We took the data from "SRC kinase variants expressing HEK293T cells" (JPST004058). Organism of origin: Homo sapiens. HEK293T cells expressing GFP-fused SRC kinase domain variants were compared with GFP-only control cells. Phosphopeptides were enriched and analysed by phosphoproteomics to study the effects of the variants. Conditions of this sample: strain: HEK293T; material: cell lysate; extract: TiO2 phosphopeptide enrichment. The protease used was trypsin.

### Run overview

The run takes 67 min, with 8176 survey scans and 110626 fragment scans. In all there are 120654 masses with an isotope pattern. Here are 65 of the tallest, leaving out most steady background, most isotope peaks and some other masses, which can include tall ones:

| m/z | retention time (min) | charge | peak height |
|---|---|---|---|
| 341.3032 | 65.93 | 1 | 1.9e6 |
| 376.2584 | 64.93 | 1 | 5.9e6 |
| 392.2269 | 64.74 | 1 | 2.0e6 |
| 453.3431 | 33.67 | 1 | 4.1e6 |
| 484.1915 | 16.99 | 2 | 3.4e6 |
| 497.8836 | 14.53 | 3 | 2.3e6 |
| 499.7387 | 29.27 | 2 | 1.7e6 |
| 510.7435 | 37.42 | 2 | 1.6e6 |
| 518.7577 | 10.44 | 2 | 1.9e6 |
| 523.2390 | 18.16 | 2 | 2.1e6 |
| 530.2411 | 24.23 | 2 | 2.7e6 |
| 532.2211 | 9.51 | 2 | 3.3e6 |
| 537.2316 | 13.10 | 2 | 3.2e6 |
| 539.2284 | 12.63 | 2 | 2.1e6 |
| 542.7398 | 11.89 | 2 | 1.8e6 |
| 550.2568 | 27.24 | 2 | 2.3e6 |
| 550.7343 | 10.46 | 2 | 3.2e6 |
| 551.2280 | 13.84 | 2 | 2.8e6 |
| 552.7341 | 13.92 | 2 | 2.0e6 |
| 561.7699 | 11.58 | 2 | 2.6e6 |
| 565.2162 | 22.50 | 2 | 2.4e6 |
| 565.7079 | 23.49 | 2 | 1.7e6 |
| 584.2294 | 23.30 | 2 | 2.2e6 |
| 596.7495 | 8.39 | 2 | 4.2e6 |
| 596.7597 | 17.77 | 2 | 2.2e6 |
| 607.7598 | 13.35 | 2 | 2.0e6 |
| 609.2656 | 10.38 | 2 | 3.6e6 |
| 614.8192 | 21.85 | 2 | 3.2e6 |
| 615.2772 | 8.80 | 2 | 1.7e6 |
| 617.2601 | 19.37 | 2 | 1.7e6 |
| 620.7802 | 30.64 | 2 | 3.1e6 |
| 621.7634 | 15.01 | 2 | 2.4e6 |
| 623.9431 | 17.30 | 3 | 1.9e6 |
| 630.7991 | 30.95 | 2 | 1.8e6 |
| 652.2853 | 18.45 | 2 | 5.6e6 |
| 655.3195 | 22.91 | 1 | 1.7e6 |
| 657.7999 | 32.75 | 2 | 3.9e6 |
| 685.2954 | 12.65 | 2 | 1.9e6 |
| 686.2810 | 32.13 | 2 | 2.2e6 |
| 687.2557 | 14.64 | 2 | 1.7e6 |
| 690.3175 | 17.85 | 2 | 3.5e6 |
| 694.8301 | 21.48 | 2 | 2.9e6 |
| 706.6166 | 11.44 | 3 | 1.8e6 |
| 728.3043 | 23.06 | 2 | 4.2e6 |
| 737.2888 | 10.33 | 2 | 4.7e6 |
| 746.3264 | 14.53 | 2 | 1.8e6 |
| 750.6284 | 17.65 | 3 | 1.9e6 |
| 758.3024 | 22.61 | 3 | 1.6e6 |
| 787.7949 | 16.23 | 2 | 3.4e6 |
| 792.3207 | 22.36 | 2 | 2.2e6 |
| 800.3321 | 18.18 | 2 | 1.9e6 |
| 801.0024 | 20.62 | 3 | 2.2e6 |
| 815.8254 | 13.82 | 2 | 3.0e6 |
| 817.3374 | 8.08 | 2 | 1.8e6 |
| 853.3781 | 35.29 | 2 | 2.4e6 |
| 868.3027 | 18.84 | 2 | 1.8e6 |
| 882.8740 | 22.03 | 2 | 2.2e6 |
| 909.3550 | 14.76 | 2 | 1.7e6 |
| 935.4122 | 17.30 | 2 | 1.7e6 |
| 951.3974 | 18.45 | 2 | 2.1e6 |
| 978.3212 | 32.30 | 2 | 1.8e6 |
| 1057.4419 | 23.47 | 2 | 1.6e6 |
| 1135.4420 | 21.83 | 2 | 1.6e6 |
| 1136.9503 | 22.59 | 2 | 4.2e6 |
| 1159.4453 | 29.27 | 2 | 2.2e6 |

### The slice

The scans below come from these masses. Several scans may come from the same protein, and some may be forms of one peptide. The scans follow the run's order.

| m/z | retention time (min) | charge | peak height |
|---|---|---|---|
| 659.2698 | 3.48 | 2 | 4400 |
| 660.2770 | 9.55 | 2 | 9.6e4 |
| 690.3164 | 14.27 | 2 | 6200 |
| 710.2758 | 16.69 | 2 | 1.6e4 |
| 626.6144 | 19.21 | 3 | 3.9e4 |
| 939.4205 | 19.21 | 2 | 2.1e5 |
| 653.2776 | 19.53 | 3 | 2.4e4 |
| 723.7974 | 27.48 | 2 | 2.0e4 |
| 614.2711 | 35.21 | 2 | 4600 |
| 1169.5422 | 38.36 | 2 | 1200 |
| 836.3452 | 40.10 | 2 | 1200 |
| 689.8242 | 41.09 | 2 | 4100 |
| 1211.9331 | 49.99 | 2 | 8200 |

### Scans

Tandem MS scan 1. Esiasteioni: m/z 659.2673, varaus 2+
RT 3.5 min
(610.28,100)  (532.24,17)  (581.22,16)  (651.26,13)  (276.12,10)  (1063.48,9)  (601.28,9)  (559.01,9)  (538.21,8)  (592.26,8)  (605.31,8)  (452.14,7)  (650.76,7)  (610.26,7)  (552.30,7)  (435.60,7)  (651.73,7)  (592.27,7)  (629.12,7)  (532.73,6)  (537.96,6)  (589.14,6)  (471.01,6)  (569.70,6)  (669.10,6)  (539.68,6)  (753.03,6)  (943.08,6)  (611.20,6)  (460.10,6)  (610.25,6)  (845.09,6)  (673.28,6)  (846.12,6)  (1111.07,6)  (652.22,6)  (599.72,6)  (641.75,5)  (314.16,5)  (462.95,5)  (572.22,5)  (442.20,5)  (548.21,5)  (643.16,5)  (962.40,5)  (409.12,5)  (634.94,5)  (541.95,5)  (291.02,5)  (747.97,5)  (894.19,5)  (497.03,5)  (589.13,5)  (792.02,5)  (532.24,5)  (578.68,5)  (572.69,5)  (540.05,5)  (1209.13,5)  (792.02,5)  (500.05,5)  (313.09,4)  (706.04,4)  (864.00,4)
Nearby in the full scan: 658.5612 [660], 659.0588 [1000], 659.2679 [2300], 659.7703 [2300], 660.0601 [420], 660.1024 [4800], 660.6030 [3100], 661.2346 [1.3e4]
Putative peptide: GVSSESS(ph)GDREK
Confidence: 25%
Close rivals: GVSSES(ph)SGDREK (15%); GVSS(ph)ESSGDREK (10%); GVS(ph)SESSGDREK (10%)
Positional isomers that this scan does not fully resolve.
From: Splicing factor 3B subunit 2 (SF3B2, Q13435), if the peptide is right
Marked peaks for the leading candidate:
(610.28,100)[precursor-H3PO4 2+]  (532.24,17)[n/a]  (581.22,16)[y10 2+]  (651.26,13)[n/a]  (276.12,10)[n/a]  (1063.48,9)[y10-H3PO4]  (601.28,9)[n/a]  (559.01,9)[n/a]  (538.21,8)[n/a]  (592.26,8)[n/a]  (605.31,8)[n/a]  (452.14,7)[n/a]  (650.76,7)[precursor-NH3 2+]  (610.26,7)[n/a]  (552.30,7)[n/a]  (435.60,7)[n/a]  (651.73,7)[n/a]  (592.27,7)[n/a]  (629.12,7)[n/a]  (532.73,6)[y10-H3PO4 2+ 13C]  (537.96,6)[n/a]  (589.14,6)[n/a]  (471.01,6)[n/a]  (569.70,6)[n/a]  (669.10,6)[n/a]  (539.68,6)[n/a]  (753.03,6)[n/a]  (943.08,6)[n/a]  (611.20,6)[n/a]  (460.10,6)[n/a]  (610.25,6)[n/a]  (845.09,6)[n/a]  (673.28,6)[b8-H3PO4]  (846.12,6)[n/a]  (1111.07,6)[n/a]  (652.22,6)[n/a]  (599.72,6)[n/a]  (641.75,5)[n/a]  (314.16,5)[n/a]  (462.95,5)[n/a]  (572.22,5)[y10-H2O 2+]  (442.20,5)[b5-H2O]  (548.21,5)[n/a]  (643.16,5)[n/a]  (962.40,5)[n/a]  (409.12,5)[n/a]  (634.94,5)[n/a]  (541.95,5)[n/a]  (291.02,5)[n/a]  (747.97,5)[n/a]  (894.19,5)[n/a]  (497.03,5)[n/a]  (589.13,5)[n/a]  (792.02,5)[n/a]  (532.24,5)[y10-H3PO4 2+]  (578.68,5)[n/a]  (572.69,5)[n/a]  (540.05,5)[n/a]  (1209.13,5)[n/a]  (792.02,5)[n/a]  (500.05,5)[n/a]  (313.09,4)[n/a]  (706.04,4)[n/a]  (864.00,4)[n/a]

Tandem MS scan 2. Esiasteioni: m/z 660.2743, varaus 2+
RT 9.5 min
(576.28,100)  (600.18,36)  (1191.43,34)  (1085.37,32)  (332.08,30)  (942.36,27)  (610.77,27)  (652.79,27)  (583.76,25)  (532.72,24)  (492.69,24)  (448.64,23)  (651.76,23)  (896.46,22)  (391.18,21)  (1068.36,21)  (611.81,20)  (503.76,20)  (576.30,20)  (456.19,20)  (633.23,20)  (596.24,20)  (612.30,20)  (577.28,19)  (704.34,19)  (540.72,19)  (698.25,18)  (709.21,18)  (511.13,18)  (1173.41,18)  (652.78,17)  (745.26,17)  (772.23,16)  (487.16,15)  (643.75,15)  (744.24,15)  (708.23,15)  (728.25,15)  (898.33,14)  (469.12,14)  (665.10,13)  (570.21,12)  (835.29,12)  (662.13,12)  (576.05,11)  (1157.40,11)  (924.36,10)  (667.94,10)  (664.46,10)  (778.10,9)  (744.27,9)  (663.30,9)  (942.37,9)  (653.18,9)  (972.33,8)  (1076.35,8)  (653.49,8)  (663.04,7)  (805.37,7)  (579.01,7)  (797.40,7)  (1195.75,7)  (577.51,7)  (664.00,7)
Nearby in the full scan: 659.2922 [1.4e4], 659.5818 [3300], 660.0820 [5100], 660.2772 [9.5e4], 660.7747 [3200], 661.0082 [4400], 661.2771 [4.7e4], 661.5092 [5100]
Putative peptide: KDY(ph)EQPTC(cam)AK
Confidence: 99%
From: Protein TASOR (TASOR, Q9UK61)
Marked peaks:
(576.28,100)[y5]  (600.18,36)[n/a]  (1191.43,34)[y9]  (1085.37,32)[b8-NH3]  (332.08,30)[n/a]  (942.36,27)[b7]  (610.77,27)[n/a]  (652.79,27)[n/a]  (583.76,25)[n/a]  (532.72,24)[n/a]  (492.69,24)[n/a]  (448.64,23)[n/a]  (651.76,23)[precursor-NH3 2+]  (896.46,22)[n/a]  (391.18,21)[n/a]  (1068.36,21)[n/a]  (611.81,20)[n/a]  (503.76,20)[n/a]  (576.30,20)[n/a]  (456.19,20)[n/a]  (633.23,20)[n/a]  (596.24,20)[n/a]  (612.30,20)[n/a]  (577.28,19)[n/a]  (704.34,19)[y6]  (540.72,19)[n/a]  (698.25,18)[n/a]  (709.21,18)[n/a]  (511.13,18)[n/a]  (1173.41,18)[b9]  (652.78,17)[n/a]  (745.26,17)[n/a]  (772.23,16)[n/a]  (487.16,15)[b3]  (643.75,15)[n/a]  (744.24,15)[n/a]  (708.23,15)[n/a]  (728.25,15)[n/a]  (898.33,14)[n/a]  (469.12,14)[n/a]  (665.10,13)[n/a]  (570.21,12)[n/a]  (835.29,12)[n/a]  (662.13,12)[n/a]  (576.05,11)[n/a]  (1157.40,11)[n/a]  (924.36,10)[b7-H2O]  (667.94,10)[n/a]  (664.46,10)[n/a]  (778.10,9)[n/a]  (744.27,9)[b5]  (663.30,9)[n/a]  (942.37,9)[n/a]  (653.18,9)[n/a]  (972.33,8)[n/a]  (1076.35,8)[n/a]  (653.49,8)[n/a]  (663.04,7)[n/a]  (805.37,7)[n/a]  (579.01,7)[n/a]  (797.40,7)[n/a]  (1195.75,7)[n/a]  (577.51,7)[n/a]  (664.00,7)[n/a]

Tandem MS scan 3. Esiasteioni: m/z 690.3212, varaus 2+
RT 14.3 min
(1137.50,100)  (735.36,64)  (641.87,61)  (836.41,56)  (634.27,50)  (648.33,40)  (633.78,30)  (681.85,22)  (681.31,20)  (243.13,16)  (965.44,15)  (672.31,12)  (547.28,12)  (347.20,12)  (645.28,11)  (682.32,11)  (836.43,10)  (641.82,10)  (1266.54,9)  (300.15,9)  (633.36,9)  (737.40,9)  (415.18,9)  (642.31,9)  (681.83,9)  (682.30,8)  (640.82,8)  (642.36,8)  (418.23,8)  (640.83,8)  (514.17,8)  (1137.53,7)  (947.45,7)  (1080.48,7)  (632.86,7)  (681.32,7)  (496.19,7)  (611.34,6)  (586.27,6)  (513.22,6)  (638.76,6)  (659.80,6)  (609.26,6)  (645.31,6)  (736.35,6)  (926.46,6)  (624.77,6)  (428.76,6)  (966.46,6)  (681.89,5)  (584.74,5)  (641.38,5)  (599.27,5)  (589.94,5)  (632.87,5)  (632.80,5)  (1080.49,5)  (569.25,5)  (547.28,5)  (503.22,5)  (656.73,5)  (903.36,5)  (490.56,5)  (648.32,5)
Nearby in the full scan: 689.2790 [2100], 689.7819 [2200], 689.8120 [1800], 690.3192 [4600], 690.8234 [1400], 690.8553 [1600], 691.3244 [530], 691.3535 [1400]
Putative peptide: IEGDETSTEAATR
Confidence: 99%
From: DNA-directed RNA polymerases I, II, and III subunit RPABC3 (POLR2H, P52434)
Marked peaks:
(1137.50,100)[y11]  (735.36,64)[y7]  (641.87,61)[n/a]  (836.41,56)[y8]  (634.27,50)[n/a]  (648.33,40)[y6]  (633.78,30)[y12 2+]  (681.85,22)[n/a]  (681.31,20)[precursor-H2O 2+]  (243.13,16)[b2]  (965.44,15)[y9]  (672.31,12)[n/a]  (547.28,12)[y5]  (347.20,12)[y3]  (645.28,11)[b6]  (682.32,11)[n/a]  (836.43,10)[n/a]  (641.82,10)[n/a]  (1266.54,9)[y12]  (300.15,9)[b3]  (633.36,9)[n/a]  (737.40,9)[n/a]  (415.18,9)[b4]  (642.31,9)[n/a]  (681.83,9)[n/a]  (682.30,8)[n/a]  (640.82,8)[n/a]  (642.36,8)[n/a]  (418.23,8)[y4]  (640.83,8)[n/a]  (514.17,8)[n/a]  (1137.53,7)[n/a]  (947.45,7)[y9-H2O]  (1080.48,7)[y10]  (632.86,7)[n/a]  (681.32,7)[n/a]  (496.19,7)[n/a]  (611.34,6)[n/a]  (586.27,6)[n/a]  (513.22,6)[n/a]  (638.76,6)[n/a]  (659.80,6)[n/a]  (609.26,6)[n/a]  (645.31,6)[n/a]  (736.35,6)[n/a]  (926.46,6)[n/a]  (624.77,6)[y12-H2O 2+]  (428.76,6)[n/a]  (966.46,6)[n/a]  (681.89,5)[n/a]  (584.74,5)[n/a]  (641.38,5)[n/a]  (599.27,5)[n/a]  (589.94,5)[n/a]  (632.87,5)[n/a]  (632.80,5)[n/a]  (1080.49,5)[n/a]  (569.25,5)[y11 2+]  (547.28,5)[n/a]  (503.22,5)[n/a]  (656.73,5)[n/a]  (903.36,5)[n/a]  (490.56,5)[n/a]  (648.32,5)[n/a]

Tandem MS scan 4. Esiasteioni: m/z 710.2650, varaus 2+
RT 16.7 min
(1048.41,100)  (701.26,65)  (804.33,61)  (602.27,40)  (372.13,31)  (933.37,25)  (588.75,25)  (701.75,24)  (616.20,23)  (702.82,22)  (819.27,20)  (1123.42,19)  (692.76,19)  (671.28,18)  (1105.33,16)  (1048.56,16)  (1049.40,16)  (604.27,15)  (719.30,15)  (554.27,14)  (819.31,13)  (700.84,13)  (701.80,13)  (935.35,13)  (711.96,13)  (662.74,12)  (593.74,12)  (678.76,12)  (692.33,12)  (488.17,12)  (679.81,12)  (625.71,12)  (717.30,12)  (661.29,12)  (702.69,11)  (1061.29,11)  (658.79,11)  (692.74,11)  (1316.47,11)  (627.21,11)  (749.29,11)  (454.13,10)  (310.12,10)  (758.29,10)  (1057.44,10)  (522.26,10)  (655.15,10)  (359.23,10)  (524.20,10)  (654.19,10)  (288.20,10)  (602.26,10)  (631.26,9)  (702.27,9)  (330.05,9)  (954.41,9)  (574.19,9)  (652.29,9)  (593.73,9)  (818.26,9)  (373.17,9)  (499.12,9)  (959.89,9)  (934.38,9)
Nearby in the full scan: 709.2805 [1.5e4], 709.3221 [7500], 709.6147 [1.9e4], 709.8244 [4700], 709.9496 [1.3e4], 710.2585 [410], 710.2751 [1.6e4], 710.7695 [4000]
Putative peptide: Y(ph)KDESDY(ph)ALR
Confidence: 99%
From: Protein SPT2 homolog (SPTY2D1, Q68D10)
Marked peaks:
(1048.41,100)[y8]  (701.26,65)[precursor-H2O 2+]  (804.33,61)[y6]  (602.27,40)[y4]  (372.13,31)[b2]  (933.37,25)[y7]  (588.75,25)[y9 2+]  (701.75,24)[precursor-NH3 2+]  (616.20,23)[b4]  (702.82,22)[n/a]  (819.27,20)[n/a]  (1123.42,19)[n/a]  (692.76,19)[n/a]  (671.28,18)[n/a]  (1105.33,16)[n/a]  (1048.56,16)[n/a]  (1049.40,16)[n/a]  (604.27,15)[n/a]  (719.30,15)[n/a]  (554.27,14)[n/a]  (819.31,13)[n/a]  (700.84,13)[n/a]  (701.80,13)[n/a]  (935.35,13)[n/a]  (711.96,13)[n/a]  (662.74,12)[n/a]  (593.74,12)[n/a]  (678.76,12)[n/a]  (692.33,12)[n/a]  (488.17,12)[n/a]  (679.81,12)[n/a]  (625.71,12)[n/a]  (717.30,12)[y5]  (661.29,12)[n/a]  (702.69,11)[n/a]  (1061.29,11)[b7]  (658.79,11)[n/a]  (692.74,11)[n/a]  (1316.47,11)[n/a]  (627.21,11)[n/a]  (749.29,11)[n/a]  (454.13,10)[n/a]  (310.12,10)[n/a]  (758.29,10)[n/a]  (1057.44,10)[n/a]  (522.26,10)[n/a]  (655.15,10)[n/a]  (359.23,10)[y3]  (524.20,10)[n/a]  (654.19,10)[n/a]  (288.20,10)[y2]  (602.26,10)[n/a]  (631.26,9)[n/a]  (702.27,9)[n/a]  (330.05,9)[n/a]  (954.41,9)[n/a]  (574.19,9)[n/a]  (652.29,9)[n/a]  (593.73,9)[n/a]  (818.26,9)[b6]  (373.17,9)[int. KDE]  (499.12,9)[n/a]  (959.89,9)[n/a]  (934.38,9)[n/a]

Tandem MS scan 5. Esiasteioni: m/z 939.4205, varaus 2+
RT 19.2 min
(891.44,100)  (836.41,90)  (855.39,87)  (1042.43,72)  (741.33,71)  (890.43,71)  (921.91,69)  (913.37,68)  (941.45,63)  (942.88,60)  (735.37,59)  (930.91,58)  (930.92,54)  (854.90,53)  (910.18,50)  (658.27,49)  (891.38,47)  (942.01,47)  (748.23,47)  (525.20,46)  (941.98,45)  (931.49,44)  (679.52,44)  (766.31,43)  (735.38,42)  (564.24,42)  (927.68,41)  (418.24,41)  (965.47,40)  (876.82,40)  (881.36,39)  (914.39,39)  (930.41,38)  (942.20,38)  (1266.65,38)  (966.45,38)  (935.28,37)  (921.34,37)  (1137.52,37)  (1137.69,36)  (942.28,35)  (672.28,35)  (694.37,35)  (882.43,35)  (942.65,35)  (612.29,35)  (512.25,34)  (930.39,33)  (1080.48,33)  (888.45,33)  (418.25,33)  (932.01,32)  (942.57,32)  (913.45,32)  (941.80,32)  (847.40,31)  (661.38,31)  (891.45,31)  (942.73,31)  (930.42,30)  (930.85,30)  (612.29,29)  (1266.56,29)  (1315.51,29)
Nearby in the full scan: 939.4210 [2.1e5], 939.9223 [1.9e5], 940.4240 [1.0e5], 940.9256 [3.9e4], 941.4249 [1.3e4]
Against scan 3, the neutral mass is about 498.20 Da heavier. Shared peaks include that scan's y4, y7, y8, y10, y11 and y12. Shifted by that mass: scan 3's b2 to 741.33 (b5 here), b4 to 913.37 (b7 here).
Putative peptide: VY(ph)RIEGDETSTEAATR
Confidence: 99%
From: DNA-directed RNA polymerases I, II, and III subunit RPABC3 (POLR2H, P52434)
Marked peaks:
(891.44,100)[n/a]  (836.41,90)[y8]  (855.39,87)[n/a]  (1042.43,72)[b8]  (741.33,71)[b5]  (890.43,71)[precursor-H3PO4 2+]  (921.91,69)[n/a]  (913.37,68)[b7]  (941.45,63)[n/a]  (942.88,60)[n/a]  (735.37,59)[y7]  (930.91,58)[precursor-NH3 2+]  (930.92,54)[n/a]  (854.90,53)[n/a]  (910.18,50)[n/a]  (658.27,49)[n/a]  (891.38,47)[n/a]  (942.01,47)[n/a]  (748.23,47)[n/a]  (525.20,46)[n/a]  (941.98,45)[n/a]  (931.49,44)[n/a]  (679.52,44)[n/a]  (766.31,43)[b13 2+]  (735.38,42)[n/a]  (564.24,42)[n/a]  (927.68,41)[n/a]  (418.24,41)[y4]  (965.47,40)[n/a]  (876.82,40)[n/a]  (881.36,39)[y15-NH3 2+]  (914.39,39)[n/a]  (930.41,38)[precursor-H2O 2+]  (942.20,38)[n/a]  (1266.65,38)[n/a]  (966.45,38)[n/a]  (935.28,37)[n/a]  (921.34,37)[n/a]  (1137.52,37)[y11]  (1137.69,36)[n/a]  (942.28,35)[n/a]  (672.28,35)[n/a]  (694.37,35)[n/a]  (882.43,35)[n/a]  (942.65,35)[n/a]  (612.29,35)[n/a]  (512.25,34)[n/a]  (930.39,33)[n/a]  (1080.48,33)[y10]  (888.45,33)[n/a]  (418.25,33)[n/a]  (932.01,32)[n/a]  (942.57,32)[n/a]  (913.45,32)[n/a]  (941.80,32)[n/a]  (847.40,31)[n/a]  (661.38,31)[n/a]  (891.45,31)[n/a]  (942.73,31)[n/a]  (930.42,30)[n/a]  (930.85,30)[n/a]  (612.29,29)[b4]  (1266.56,29)[y12]  (1315.51,29)[n/a]

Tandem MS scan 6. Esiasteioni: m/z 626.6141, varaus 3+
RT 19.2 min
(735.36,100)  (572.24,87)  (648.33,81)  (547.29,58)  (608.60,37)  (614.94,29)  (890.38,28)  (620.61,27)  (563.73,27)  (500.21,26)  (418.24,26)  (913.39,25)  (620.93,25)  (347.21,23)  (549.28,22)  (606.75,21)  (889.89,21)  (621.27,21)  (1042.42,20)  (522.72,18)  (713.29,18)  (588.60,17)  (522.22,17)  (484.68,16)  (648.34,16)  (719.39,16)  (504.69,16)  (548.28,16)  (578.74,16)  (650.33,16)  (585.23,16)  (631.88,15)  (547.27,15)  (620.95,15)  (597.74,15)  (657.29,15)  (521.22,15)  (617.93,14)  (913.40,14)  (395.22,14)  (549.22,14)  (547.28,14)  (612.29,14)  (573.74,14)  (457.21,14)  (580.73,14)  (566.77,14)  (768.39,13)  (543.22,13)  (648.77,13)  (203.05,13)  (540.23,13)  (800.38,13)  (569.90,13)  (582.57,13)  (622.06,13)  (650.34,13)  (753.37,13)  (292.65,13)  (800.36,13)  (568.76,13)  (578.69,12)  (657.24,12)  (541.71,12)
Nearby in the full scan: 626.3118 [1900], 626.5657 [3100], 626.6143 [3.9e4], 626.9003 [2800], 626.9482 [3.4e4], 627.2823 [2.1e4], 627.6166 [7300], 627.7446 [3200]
The same neutral mass as scan 5, in a different charge state and at about the same time. Recurring here: scan 5's b4, b7, b8, y4 and y7.
Putative peptide: VY(ph)RIEGDETSTEAATR
Confidence: 99%
From: DNA-directed RNA polymerases I, II, and III subunit RPABC3 (POLR2H, P52434)
Marked peaks:
(735.36,100)[y7]  (572.24,87)[b9 2+]  (648.33,81)[y6]  (547.29,58)[y5]  (608.60,37)[n/a]  (614.94,29)[n/a]  (890.38,28)[n/a]  (620.61,27)[precursor-H2O 3+]  (563.73,27)[b9-NH3 2+]  (500.21,26)[n/a]  (418.24,26)[y4]  (913.39,25)[b7]  (620.93,25)[n/a]  (347.21,23)[y3]  (549.28,22)[n/a]  (606.75,21)[b10-H2O 2+]  (889.89,21)[y15 2+]  (621.27,21)[n/a]  (1042.42,20)[b8]  (522.72,18)[n/a]  (713.29,18)[n/a]  (588.60,17)[n/a]  (522.22,17)[n/a]  (484.68,16)[n/a]  (648.34,16)[n/a]  (719.39,16)[n/a]  (504.69,16)[n/a]  (548.28,16)[n/a]  (578.74,16)[n/a]  (650.33,16)[n/a]  (585.23,16)[n/a]  (631.88,15)[n/a]  (547.27,15)[n/a]  (620.95,15)[n/a]  (597.74,15)[n/a]  (657.29,15)[n/a]  (521.22,15)[n/a]  (617.93,14)[n/a]  (913.40,14)[n/a]  (395.22,14)[n/a]  (549.22,14)[n/a]  (547.28,14)[n/a]  (612.29,14)[b4]  (573.74,14)[n/a]  (457.21,14)[n/a]  (580.73,14)[n/a]  (566.77,14)[n/a]  (768.39,13)[n/a]  (543.22,13)[n/a]  (648.77,13)[n/a]  (203.05,13)[n/a]  (540.23,13)[n/a]  (800.38,13)[n/a]  (569.90,13)[n/a]  (582.57,13)[n/a]  (622.06,13)[n/a]  (650.34,13)[n/a]  (753.37,13)[n/a]  (292.65,13)[n/a]  (800.36,13)[n/a]  (568.76,13)[n/a]  (578.69,12)[n/a]  (657.24,12)[n/a]  (541.71,12)[n/a]

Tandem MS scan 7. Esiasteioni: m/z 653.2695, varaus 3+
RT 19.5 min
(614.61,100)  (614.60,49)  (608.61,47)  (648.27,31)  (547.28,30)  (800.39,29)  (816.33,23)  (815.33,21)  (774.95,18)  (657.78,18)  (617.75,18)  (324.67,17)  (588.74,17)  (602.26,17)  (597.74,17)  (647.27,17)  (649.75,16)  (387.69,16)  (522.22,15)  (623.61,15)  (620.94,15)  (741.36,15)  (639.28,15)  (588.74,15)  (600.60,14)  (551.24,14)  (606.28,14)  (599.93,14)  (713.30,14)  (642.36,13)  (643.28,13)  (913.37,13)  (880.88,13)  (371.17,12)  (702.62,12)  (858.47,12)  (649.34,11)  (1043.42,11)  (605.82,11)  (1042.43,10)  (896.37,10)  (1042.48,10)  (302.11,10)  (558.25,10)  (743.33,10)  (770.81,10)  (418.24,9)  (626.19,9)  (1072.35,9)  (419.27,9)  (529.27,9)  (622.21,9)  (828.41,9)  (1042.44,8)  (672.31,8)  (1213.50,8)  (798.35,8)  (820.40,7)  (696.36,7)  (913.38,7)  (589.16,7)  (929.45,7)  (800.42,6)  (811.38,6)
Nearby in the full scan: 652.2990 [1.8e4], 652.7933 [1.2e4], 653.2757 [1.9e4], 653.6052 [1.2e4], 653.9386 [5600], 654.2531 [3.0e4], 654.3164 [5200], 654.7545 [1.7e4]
Relative to scan 5, the neutral mass is about 79.96 Da heavier. Recurring here: that scan's b7, b8 and y4. Moved by the same mass: scan 5's y7 to 815.33.
Putative peptide: VY(ph)RIEGDETS(ph)TEAATR
Confidence: 65%
Close rivals: VY(ph)RIEGDETST(ph)EAATR (25%); VY(ph)RIEGDET(ph)STEAATR (10%)
Positional isomers that this scan does not fully resolve.
From: DNA-directed RNA polymerases I, II, and III subunit RPABC3 (POLR2H, P52434)
Marked peaks for the leading candidate:
(614.61,100)[n/a]  (614.60,49)[n/a]  (608.61,47)[n/a]  (648.27,31)[n/a]  (547.28,30)[y5]  (800.39,29)[n/a]  (816.33,23)[n/a]  (815.33,21)[y7]  (774.95,18)[n/a]  (657.78,18)[n/a]  (617.75,18)[n/a]  (324.67,17)[y6 2+]  (588.74,17)[n/a]  (602.26,17)[n/a]  (597.74,17)[n/a]  (647.27,17)[precursor-H2O 3+]  (649.75,16)[n/a]  (387.69,16)[n/a]  (522.22,15)[n/a]  (623.61,15)[n/a]  (620.94,15)[n/a]  (741.36,15)[n/a]  (639.28,15)[n/a]  (588.74,15)[n/a]  (600.60,14)[n/a]  (551.24,14)[n/a]  (606.28,14)[n/a]  (599.93,14)[n/a]  (713.30,14)[n/a]  (642.36,13)[n/a]  (643.28,13)[n/a]  (913.37,13)[n/a]  (880.88,13)[y15-H3PO4 2+]  (371.17,12)[b5 2+]  (702.62,12)[n/a]  (858.47,12)[n/a]  (649.34,11)[n/a]  (1043.42,11)[b8 13C]  (605.82,11)[n/a]  (1042.43,10)[b8]  (896.37,10)[b7-NH3]  (1042.48,10)[n/a]  (302.11,10)[n/a]  (558.25,10)[n/a]  (743.33,10)[n/a]  (770.81,10)[n/a]  (418.24,9)[y4]  (626.19,9)[n/a]  (1072.35,9)[n/a]  (419.27,9)[n/a]  (529.27,9)[y5-H2O]  (622.21,9)[n/a]  (828.41,9)[n/a]  (1042.44,8)[n/a]  (672.31,8)[n/a]  (1213.50,8)[n/a]  (798.35,8)[b6]  (820.40,7)[n/a]  (696.36,7)[n/a]  (913.38,7)[b7]  (589.16,7)[n/a]  (929.45,7)[n/a]  (800.42,6)[n/a]  (811.38,6)[n/a]

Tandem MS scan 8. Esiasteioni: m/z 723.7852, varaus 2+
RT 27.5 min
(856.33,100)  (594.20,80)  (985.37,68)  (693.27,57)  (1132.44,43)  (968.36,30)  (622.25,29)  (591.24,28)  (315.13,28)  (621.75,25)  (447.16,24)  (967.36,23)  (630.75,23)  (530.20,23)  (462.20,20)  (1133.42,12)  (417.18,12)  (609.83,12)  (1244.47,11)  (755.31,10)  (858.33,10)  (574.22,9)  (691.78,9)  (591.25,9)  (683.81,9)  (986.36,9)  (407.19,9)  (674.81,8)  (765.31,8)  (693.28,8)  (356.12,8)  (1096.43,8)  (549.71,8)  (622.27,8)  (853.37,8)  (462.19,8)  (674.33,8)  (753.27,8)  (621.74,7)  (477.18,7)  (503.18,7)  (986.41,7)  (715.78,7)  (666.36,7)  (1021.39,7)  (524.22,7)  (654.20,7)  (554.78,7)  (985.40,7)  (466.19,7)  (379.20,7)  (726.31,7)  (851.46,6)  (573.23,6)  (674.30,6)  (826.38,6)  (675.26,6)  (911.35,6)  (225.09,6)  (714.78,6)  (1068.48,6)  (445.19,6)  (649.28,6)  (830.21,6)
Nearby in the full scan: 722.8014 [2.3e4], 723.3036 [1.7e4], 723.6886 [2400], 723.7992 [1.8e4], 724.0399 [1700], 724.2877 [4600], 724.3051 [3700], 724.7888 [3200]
Putative peptide: ADQFEYVM(ox)Y(ph)GK
Confidence: 99%
From: DNA-directed RNA polymerases I, II, and III subunit RPABC3 (POLR2H, P52434)
Marked peaks:
(856.33,100)[y6]  (594.20,80)[y4]  (985.37,68)[y7]  (693.27,57)[y5]  (1132.44,43)[y8]  (968.36,30)[y7-NH3]  (622.25,29)[y9-H2O 2+ 13C]  (591.24,28)[b5]  (315.13,28)[b3]  (621.75,25)[y9-H2O 2+]  (447.16,24)[y3]  (967.36,23)[y7-H2O]  (630.75,23)[y9 2+]  (530.20,23)[y4-CH4SO]  (462.20,20)[b4]  (1133.42,12)[n/a]  (417.18,12)[n/a]  (609.83,12)[n/a]  (1244.47,11)[n/a]  (755.31,10)[n/a]  (858.33,10)[n/a]  (574.22,9)[b5-NH3]  (691.78,9)[n/a]  (591.25,9)[n/a]  (683.81,9)[n/a]  (986.36,9)[n/a]  (407.19,9)[n/a]  (674.81,8)[n/a]  (765.31,8)[n/a]  (693.28,8)[n/a]  (356.12,8)[n/a]  (1096.43,8)[n/a]  (549.71,8)[n/a]  (622.27,8)[n/a]  (853.37,8)[b7]  (462.19,8)[n/a]  (674.33,8)[n/a]  (753.27,8)[n/a]  (621.74,7)[n/a]  (477.18,7)[n/a]  (503.18,7)[n/a]  (986.41,7)[n/a]  (715.78,7)[n/a]  (666.36,7)[n/a]  (1021.39,7)[n/a]  (524.22,7)[n/a]  (654.20,7)[n/a]  (554.78,7)[n/a]  (985.40,7)[n/a]  (466.19,7)[n/a]  (379.20,7)[n/a]  (726.31,7)[n/a]  (851.46,6)[n/a]  (573.23,6)[b5-H2O]  (674.30,6)[n/a]  (826.38,6)[n/a]  (675.26,6)[n/a]  (911.35,6)[n/a]  (225.09,6)[n/a]  (714.78,6)[precursor-H2O 2+]  (1068.48,6)[n/a]  (445.19,6)[n/a]  (649.28,6)[n/a]  (830.21,6)[n/a]

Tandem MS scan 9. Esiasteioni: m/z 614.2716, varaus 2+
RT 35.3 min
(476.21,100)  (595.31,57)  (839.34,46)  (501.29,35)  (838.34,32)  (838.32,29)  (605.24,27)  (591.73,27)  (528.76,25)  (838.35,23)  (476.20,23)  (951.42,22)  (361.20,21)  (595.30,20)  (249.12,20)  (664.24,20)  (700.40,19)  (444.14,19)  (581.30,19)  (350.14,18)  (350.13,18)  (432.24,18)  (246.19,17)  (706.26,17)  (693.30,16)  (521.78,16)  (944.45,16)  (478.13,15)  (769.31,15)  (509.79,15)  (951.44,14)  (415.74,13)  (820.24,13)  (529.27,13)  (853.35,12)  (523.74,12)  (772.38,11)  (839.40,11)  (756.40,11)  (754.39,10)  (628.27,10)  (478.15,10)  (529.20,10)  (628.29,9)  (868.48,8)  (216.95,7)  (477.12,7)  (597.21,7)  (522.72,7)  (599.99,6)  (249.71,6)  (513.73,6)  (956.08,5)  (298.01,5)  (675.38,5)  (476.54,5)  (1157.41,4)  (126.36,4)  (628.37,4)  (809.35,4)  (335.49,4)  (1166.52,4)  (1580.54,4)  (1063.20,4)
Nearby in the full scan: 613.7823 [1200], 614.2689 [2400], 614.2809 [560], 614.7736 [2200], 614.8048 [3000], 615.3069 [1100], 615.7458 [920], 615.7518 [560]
Putative peptide: EFIY(ph)YADVK
Confidence: 99%
From: Ras-related protein Rab-9B (RAB9B, Q9NP90) (or a close relative)
Marked peaks:
(476.21,100)[y7 2+]  (595.31,57)[y5]  (839.34,46)[n/a]  (501.29,35)[n/a]  (838.34,32)[y6]  (838.32,29)[n/a]  (605.24,27)[n/a]  (591.73,27)[n/a]  (528.76,25)[n/a]  (838.35,23)[n/a]  (476.20,23)[n/a]  (951.42,22)[y7]  (361.20,21)[y3]  (595.30,20)[n/a]  (249.12,20)[a2]  (664.24,20)[n/a]  (700.40,19)[n/a]  (444.14,19)[n/a]  (581.30,19)[n/a]  (350.14,18)[int. YAD]  (350.13,18)[n/a]  (432.24,18)[y4]  (246.19,17)[y2]  (706.26,17)[n/a]  (693.30,16)[n/a]  (521.78,16)[n/a]  (944.45,16)[n/a]  (478.13,15)[int. Y(ph)YA]  (769.31,15)[n/a]  (509.79,15)[n/a]  (951.44,14)[n/a]  (415.74,13)[n/a]  (820.24,13)[n/a]  (529.27,13)[n/a]  (853.35,12)[n/a]  (523.74,12)[n/a]  (772.38,11)[n/a]  (839.40,11)[n/a]  (756.40,11)[n/a]  (754.39,10)[n/a]  (628.27,10)[n/a]  (478.15,10)[n/a]  (529.20,10)[n/a]  (628.29,9)[n/a]  (868.48,8)[n/a]  (216.95,7)[n/a]  (477.12,7)[n/a]  (597.21,7)[n/a]  (522.72,7)[n/a]  (599.99,6)[n/a]  (249.71,6)[n/a]  (513.73,6)[n/a]  (956.08,5)[n/a]  (298.01,5)[n/a]  (675.38,5)[n/a]  (476.54,5)[n/a]  (1157.41,4)[n/a]  (126.36,4)[n/a]  (628.37,4)[n/a]  (809.35,4)[n/a]  (335.49,4)[n/a]  (1166.52,4)[n/a]  (1580.54,4)[n/a]  (1063.20,4)[n/a]

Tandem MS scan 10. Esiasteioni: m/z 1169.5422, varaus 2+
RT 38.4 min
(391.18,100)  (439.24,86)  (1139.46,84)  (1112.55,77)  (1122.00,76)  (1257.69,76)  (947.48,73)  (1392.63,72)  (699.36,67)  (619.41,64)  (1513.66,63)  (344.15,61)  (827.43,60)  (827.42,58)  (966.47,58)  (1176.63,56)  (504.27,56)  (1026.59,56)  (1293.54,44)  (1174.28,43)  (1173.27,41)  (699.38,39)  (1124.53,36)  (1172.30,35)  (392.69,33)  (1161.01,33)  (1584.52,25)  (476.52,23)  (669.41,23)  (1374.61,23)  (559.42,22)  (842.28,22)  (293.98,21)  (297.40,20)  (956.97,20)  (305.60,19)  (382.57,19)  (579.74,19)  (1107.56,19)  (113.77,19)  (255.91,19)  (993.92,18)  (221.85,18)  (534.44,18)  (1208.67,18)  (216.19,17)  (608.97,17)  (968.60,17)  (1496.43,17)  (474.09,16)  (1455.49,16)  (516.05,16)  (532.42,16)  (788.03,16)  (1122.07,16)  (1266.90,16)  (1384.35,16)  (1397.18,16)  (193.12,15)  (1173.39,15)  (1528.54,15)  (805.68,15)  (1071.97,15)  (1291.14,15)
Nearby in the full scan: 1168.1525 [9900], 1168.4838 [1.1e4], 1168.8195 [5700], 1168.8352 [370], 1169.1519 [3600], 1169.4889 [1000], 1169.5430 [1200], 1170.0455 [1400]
Putative peptide: NTQIELQSSPDVQNS(ph)LLEDK
Confidence: 60%
Close rivals: NTQIELQSS(ph)PDVQNSLLEDK (20%); NTQIELQS(ph)SPDVQNSLLEDK (10%)
Positional isomers that this scan does not fully resolve.
From: Protein TASOR (TASOR, Q9UK61)
Marked peaks for the leading candidate:
(391.18,100)[y3]  (439.24,86)[b4-H2O]  (1139.46,84)[n/a]  (1112.55,77)[n/a]  (1122.00,76)[n/a]  (1257.69,76)[n/a]  (947.48,73)[n/a]  (1392.63,72)[n/a]  (699.36,67)[b6]  (619.41,64)[n/a]  (1513.66,63)[n/a]  (344.15,61)[b3]  (827.43,60)[b7]  (827.42,58)[n/a]  (966.47,58)[n/a]  (1176.63,56)[n/a]  (504.27,56)[y4]  (1026.59,56)[n/a]  (1293.54,44)[n/a]  (1174.28,43)[n/a]  (1173.27,41)[n/a]  (699.38,39)[n/a]  (1124.53,36)[n/a]  (1172.30,35)[n/a]  (392.69,33)[n/a]  (1161.01,33)[n/a]  (1584.52,25)[n/a]  (476.52,23)[n/a]  (669.41,23)[n/a]  (1374.61,23)[n/a]  (559.42,22)[n/a]  (842.28,22)[n/a]  (293.98,21)[n/a]  (297.40,20)[n/a]  (956.97,20)[n/a]  (305.60,19)[n/a]  (382.57,19)[n/a]  (579.74,19)[n/a]  (1107.56,19)[n/a]  (113.77,19)[n/a]  (255.91,19)[n/a]  (993.92,18)[n/a]  (221.85,18)[n/a]  (534.44,18)[n/a]  (1208.67,18)[n/a]  (216.19,17)[n/a]  (608.97,17)[n/a]  (968.60,17)[n/a]  (1496.43,17)[n/a]  (474.09,16)[n/a]  (1455.49,16)[n/a]  (516.05,16)[n/a]  (532.42,16)[n/a]  (788.03,16)[n/a]  (1122.07,16)[n/a]  (1266.90,16)[n/a]  (1384.35,16)[n/a]  (1397.18,16)[n/a]  (193.12,15)[n/a]  (1173.39,15)[n/a]  (1528.54,15)[n/a]  (805.68,15)[n/a]  (1071.97,15)[n/a]  (1291.14,15)[n/a]

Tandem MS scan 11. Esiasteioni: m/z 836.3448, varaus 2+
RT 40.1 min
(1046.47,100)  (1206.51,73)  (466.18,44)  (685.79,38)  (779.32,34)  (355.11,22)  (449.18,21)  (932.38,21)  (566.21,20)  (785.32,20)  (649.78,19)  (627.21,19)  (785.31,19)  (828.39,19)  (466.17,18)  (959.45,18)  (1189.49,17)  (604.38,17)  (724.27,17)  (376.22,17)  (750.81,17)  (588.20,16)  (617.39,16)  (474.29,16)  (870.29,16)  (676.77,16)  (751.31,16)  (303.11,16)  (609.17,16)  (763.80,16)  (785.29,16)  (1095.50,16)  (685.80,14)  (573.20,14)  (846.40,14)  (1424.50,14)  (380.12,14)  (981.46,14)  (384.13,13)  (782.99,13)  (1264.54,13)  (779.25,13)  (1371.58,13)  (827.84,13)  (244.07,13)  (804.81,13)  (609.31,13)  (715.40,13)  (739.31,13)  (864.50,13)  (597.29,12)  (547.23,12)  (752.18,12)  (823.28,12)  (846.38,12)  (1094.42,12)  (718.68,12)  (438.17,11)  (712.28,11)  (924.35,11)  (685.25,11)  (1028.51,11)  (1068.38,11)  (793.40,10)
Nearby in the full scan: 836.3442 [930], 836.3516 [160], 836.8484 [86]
Putative peptide: NGMYC(cam)SLY(ph)EVVEK
Confidence: 99%
From: Protein TASOR (TASOR, Q9UK61)
Marked peaks:
(1046.47,100)[y8]  (1206.51,73)[y9]  (466.18,44)[b4]  (685.79,38)[n/a]  (779.32,34)[y12 2+]  (355.11,22)[n/a]  (449.18,21)[n/a]  (932.38,21)[n/a]  (566.21,20)[n/a]  (785.32,20)[n/a]  (649.78,19)[n/a]  (627.21,19)[n/a]  (785.31,19)[n/a]  (828.39,19)[n/a]  (466.17,18)[n/a]  (959.45,18)[y7]  (1189.49,17)[y9-NH3]  (604.38,17)[n/a]  (724.27,17)[n/a]  (376.22,17)[n/a]  (750.81,17)[y11 2+]  (588.20,16)[n/a]  (617.39,16)[n/a]  (474.29,16)[y4]  (870.29,16)[n/a]  (676.77,16)[y10-NH3 2+]  (751.31,16)[n/a]  (303.11,16)[b3]  (609.17,16)[b5-NH3]  (763.80,16)[n/a]  (785.29,16)[n/a]  (1095.50,16)[n/a]  (685.80,14)[n/a]  (573.20,14)[int. SLY(ph)E]  (846.40,14)[n/a]  (1424.50,14)[n/a]  (380.12,14)[n/a]  (981.46,14)[n/a]  (384.13,13)[n/a]  (782.99,13)[n/a]  (1264.54,13)[n/a]  (779.25,13)[n/a]  (1371.58,13)[n/a]  (827.84,13)[precursor-NH3 2+]  (244.07,13)[n/a]  (804.81,13)[n/a]  (609.31,13)[n/a]  (715.40,13)[n/a]  (739.31,13)[n/a]  (864.50,13)[n/a]  (597.29,12)[n/a]  (547.23,12)[n/a]  (752.18,12)[n/a]  (823.28,12)[n/a]  (846.38,12)[y6]  (1094.42,12)[n/a]  (718.68,12)[n/a]  (438.17,11)[n/a]  (712.28,11)[n/a]  (924.35,11)[n/a]  (685.25,11)[n/a]  (1028.51,11)[n/a]  (1068.38,11)[n/a]  (793.40,10)[n/a]

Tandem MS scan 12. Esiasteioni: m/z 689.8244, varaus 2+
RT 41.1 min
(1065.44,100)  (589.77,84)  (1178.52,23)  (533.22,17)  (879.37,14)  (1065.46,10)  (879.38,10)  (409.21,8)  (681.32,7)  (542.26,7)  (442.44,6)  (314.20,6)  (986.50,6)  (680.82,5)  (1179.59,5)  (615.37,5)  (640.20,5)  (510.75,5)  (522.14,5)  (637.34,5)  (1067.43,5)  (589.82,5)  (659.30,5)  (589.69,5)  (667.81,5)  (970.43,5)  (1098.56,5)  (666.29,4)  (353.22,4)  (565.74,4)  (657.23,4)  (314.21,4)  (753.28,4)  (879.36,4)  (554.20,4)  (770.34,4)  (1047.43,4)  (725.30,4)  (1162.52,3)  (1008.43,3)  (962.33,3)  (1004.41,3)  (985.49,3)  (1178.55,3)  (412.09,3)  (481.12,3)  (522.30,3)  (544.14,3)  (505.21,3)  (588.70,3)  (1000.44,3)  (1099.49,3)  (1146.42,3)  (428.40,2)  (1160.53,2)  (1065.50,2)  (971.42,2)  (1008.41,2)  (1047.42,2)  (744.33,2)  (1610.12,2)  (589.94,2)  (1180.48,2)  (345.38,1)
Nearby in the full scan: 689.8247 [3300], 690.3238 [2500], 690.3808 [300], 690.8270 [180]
Putative peptide: TVLGEY(ph)NLFSR
Confidence: 99%
From: Protein TASOR (TASOR, Q9UK61)
Marked peaks:
(1065.44,100)[y8]  (589.77,84)[y9 2+]  (1178.52,23)[y9]  (533.22,17)[y8 2+]  (879.37,14)[y6]  (1065.46,10)[n/a]  (879.38,10)[n/a]  (409.21,8)[y3]  (681.32,7)[precursor-H2O 2+ 13C]  (542.26,7)[n/a]  (442.44,6)[n/a]  (314.20,6)[n/a]  (986.50,6)[n/a]  (680.82,5)[precursor-H2O 2+]  (1179.59,5)[n/a]  (615.37,5)[n/a]  (640.20,5)[n/a]  (510.75,5)[n/a]  (522.14,5)[n/a]  (637.34,5)[n/a]  (1067.43,5)[n/a]  (589.82,5)[n/a]  (659.30,5)[n/a]  (589.69,5)[n/a]  (667.81,5)[n/a]  (970.43,5)[b8]  (1098.56,5)[n/a]  (666.29,4)[n/a]  (353.22,4)[b4-H2O]  (565.74,4)[n/a]  (657.23,4)[n/a]  (314.21,4)[b3]  (753.28,4)[n/a]  (879.36,4)[n/a]  (554.20,4)[n/a]  (770.34,4)[n/a]  (1047.43,4)[y8-H2O]  (725.30,4)[b6-H2O]  (1162.52,3)[n/a]  (1008.43,3)[y7]  (962.33,3)[n/a]  (1004.41,3)[n/a]  (985.49,3)[n/a]  (1178.55,3)[n/a]  (412.09,3)[n/a]  (481.12,3)[n/a]  (522.30,3)[y4]  (544.14,3)[n/a]  (505.21,3)[n/a]  (588.70,3)[n/a]  (1000.44,3)[n/a]  (1099.49,3)[b9-H2O]  (1146.42,3)[n/a]  (428.40,2)[n/a]  (1160.53,2)[y9-H2O]  (1065.50,2)[n/a]  (971.42,2)[n/a]  (1008.41,2)[n/a]  (1047.42,2)[n/a]  (744.33,2)[n/a]  (1610.12,2)[n/a]  (589.94,2)[n/a]  (1180.48,2)[n/a]  (345.38,1)[n/a]

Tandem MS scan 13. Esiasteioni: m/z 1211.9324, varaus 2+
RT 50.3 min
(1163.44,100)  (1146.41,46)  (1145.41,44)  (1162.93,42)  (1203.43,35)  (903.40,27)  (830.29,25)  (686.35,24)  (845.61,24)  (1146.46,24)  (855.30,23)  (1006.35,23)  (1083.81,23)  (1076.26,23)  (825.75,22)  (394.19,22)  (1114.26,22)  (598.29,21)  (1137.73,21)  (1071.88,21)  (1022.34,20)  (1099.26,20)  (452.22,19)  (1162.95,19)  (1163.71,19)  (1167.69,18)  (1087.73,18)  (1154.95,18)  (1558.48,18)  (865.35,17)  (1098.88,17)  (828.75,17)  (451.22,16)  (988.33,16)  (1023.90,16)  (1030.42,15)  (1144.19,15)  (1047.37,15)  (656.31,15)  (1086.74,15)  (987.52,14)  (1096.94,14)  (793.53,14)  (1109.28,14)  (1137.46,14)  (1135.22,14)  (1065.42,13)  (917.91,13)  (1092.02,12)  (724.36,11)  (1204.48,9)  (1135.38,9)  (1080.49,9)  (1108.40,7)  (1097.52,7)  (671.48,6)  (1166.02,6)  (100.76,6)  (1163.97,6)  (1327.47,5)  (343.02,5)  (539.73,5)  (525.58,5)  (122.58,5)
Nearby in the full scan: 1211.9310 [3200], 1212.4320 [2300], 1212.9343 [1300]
Putative peptide: VEAKEES(ph)EES(ph)DEDMGFGLFD
Confidence: 90%
From: Large ribosomal subunit protein uL10 (RPLP0, P05388) (or a close relative)
Marked peaks:
(1163.44,100)[n/a]  (1146.41,46)[n/a]  (1145.41,44)[b19 2+]  (1162.93,42)[n/a]  (1203.43,35)[precursor-NH3 2+]  (903.40,27)[n/a]  (830.29,25)[n/a]  (686.35,24)[b6]  (845.61,24)[n/a]  (1146.46,24)[n/a]  (855.30,23)[n/a]  (1006.35,23)[b17-H2O 2+]  (1083.81,23)[n/a]  (1076.26,23)[n/a]  (825.75,22)[n/a]  (394.19,22)[y3]  (1114.26,22)[n/a]  (598.29,21)[y5]  (1137.73,21)[n/a]  (1071.88,21)[b18 2+]  (1022.34,20)[n/a]  (1099.26,20)[n/a]  (452.22,19)[n/a]  (1162.95,19)[precursor-H3PO4 2+]  (1163.71,19)[n/a]  (1167.69,18)[n/a]  (1087.73,18)[n/a]  (1154.95,18)[n/a]  (1558.48,18)[n/a]  (865.35,17)[n/a]  (1098.88,17)[n/a]  (828.75,17)[n/a]  (451.22,16)[y4]  (988.33,16)[n/a]  (1023.90,16)[n/a]  (1030.42,15)[y9]  (1144.19,15)[n/a]  (1047.37,15)[n/a]  (656.31,15)[n/a]  (1086.74,15)[n/a]  (987.52,14)[n/a]  (1096.94,14)[n/a]  (793.53,14)[n/a]  (1109.28,14)[n/a]  (1137.46,14)[n/a]  (1135.22,14)[n/a]  (1065.42,13)[n/a]  (917.91,13)[n/a]  (1092.02,12)[n/a]  (724.36,11)[n/a]  (1204.48,9)[n/a]  (1135.38,9)[n/a]  (1080.49,9)[n/a]  (1108.40,7)[n/a]  (1097.52,7)[n/a]  (671.48,6)[n/a]  (1166.02,6)[n/a]  (100.76,6)[n/a]  (1163.97,6)[n/a]  (1327.47,5)[n/a]  (343.02,5)[n/a]  (539.73,5)[n/a]  (525.58,5)[n/a]  (122.58,5)[n/a]

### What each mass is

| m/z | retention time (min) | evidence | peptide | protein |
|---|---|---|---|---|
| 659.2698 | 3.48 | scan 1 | GVSSESS(ph)GDREK (only a guess) | SF3B2, if the peptide is right |
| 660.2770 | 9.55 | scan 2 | KDY(ph)EQPTC(cam)AK | TASOR |
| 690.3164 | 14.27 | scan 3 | IEGDETSTEAATR | POLR2H |
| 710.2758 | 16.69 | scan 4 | Y(ph)KDESDY(ph)ALR | SPTY2D1 |
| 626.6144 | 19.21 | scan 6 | VY(ph)RIEGDETSTEAATR | POLR2H |
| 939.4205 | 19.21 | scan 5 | VY(ph)RIEGDETSTEAATR | POLR2H |
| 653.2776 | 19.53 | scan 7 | VY(ph)RIEGDETS(ph)TEAATR (site uncertain) | POLR2H |
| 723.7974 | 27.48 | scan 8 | ADQFEYVM(ox)Y(ph)GK | POLR2H |
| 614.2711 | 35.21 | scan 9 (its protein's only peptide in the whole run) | EFIY(ph)YADVK | RAB9B (or a close relative) (rests on one peptide) |
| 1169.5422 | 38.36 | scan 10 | NTQIELQSSPDVQNS(ph)LLEDK (site uncertain) | TASOR |
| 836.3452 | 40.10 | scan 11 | NGMYC(cam)SLY(ph)EVVEK | TASOR |
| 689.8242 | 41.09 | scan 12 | TVLGEY(ph)NLFSR | TASOR |
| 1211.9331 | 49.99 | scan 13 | VEAKEES(ph)EES(ph)DEDMGFGLFD | RPLP0 (or a close relative) |

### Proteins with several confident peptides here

- Scans 2, 10, 11 and 12: 4 peptides of Protein TASOR (TASOR, Q9UK61). These scans cover residues 425-437, 823-832, 1020-1030 and 1544-1563 of its 1670 residues.
- Scans 3, 5, 6, 7 and 8: 3 peptides of DNA-directed RNA polymerases I, II, and III subunit RPABC3 (POLR2H, P52434). These scans cover residues 85-111 of its 150 residues.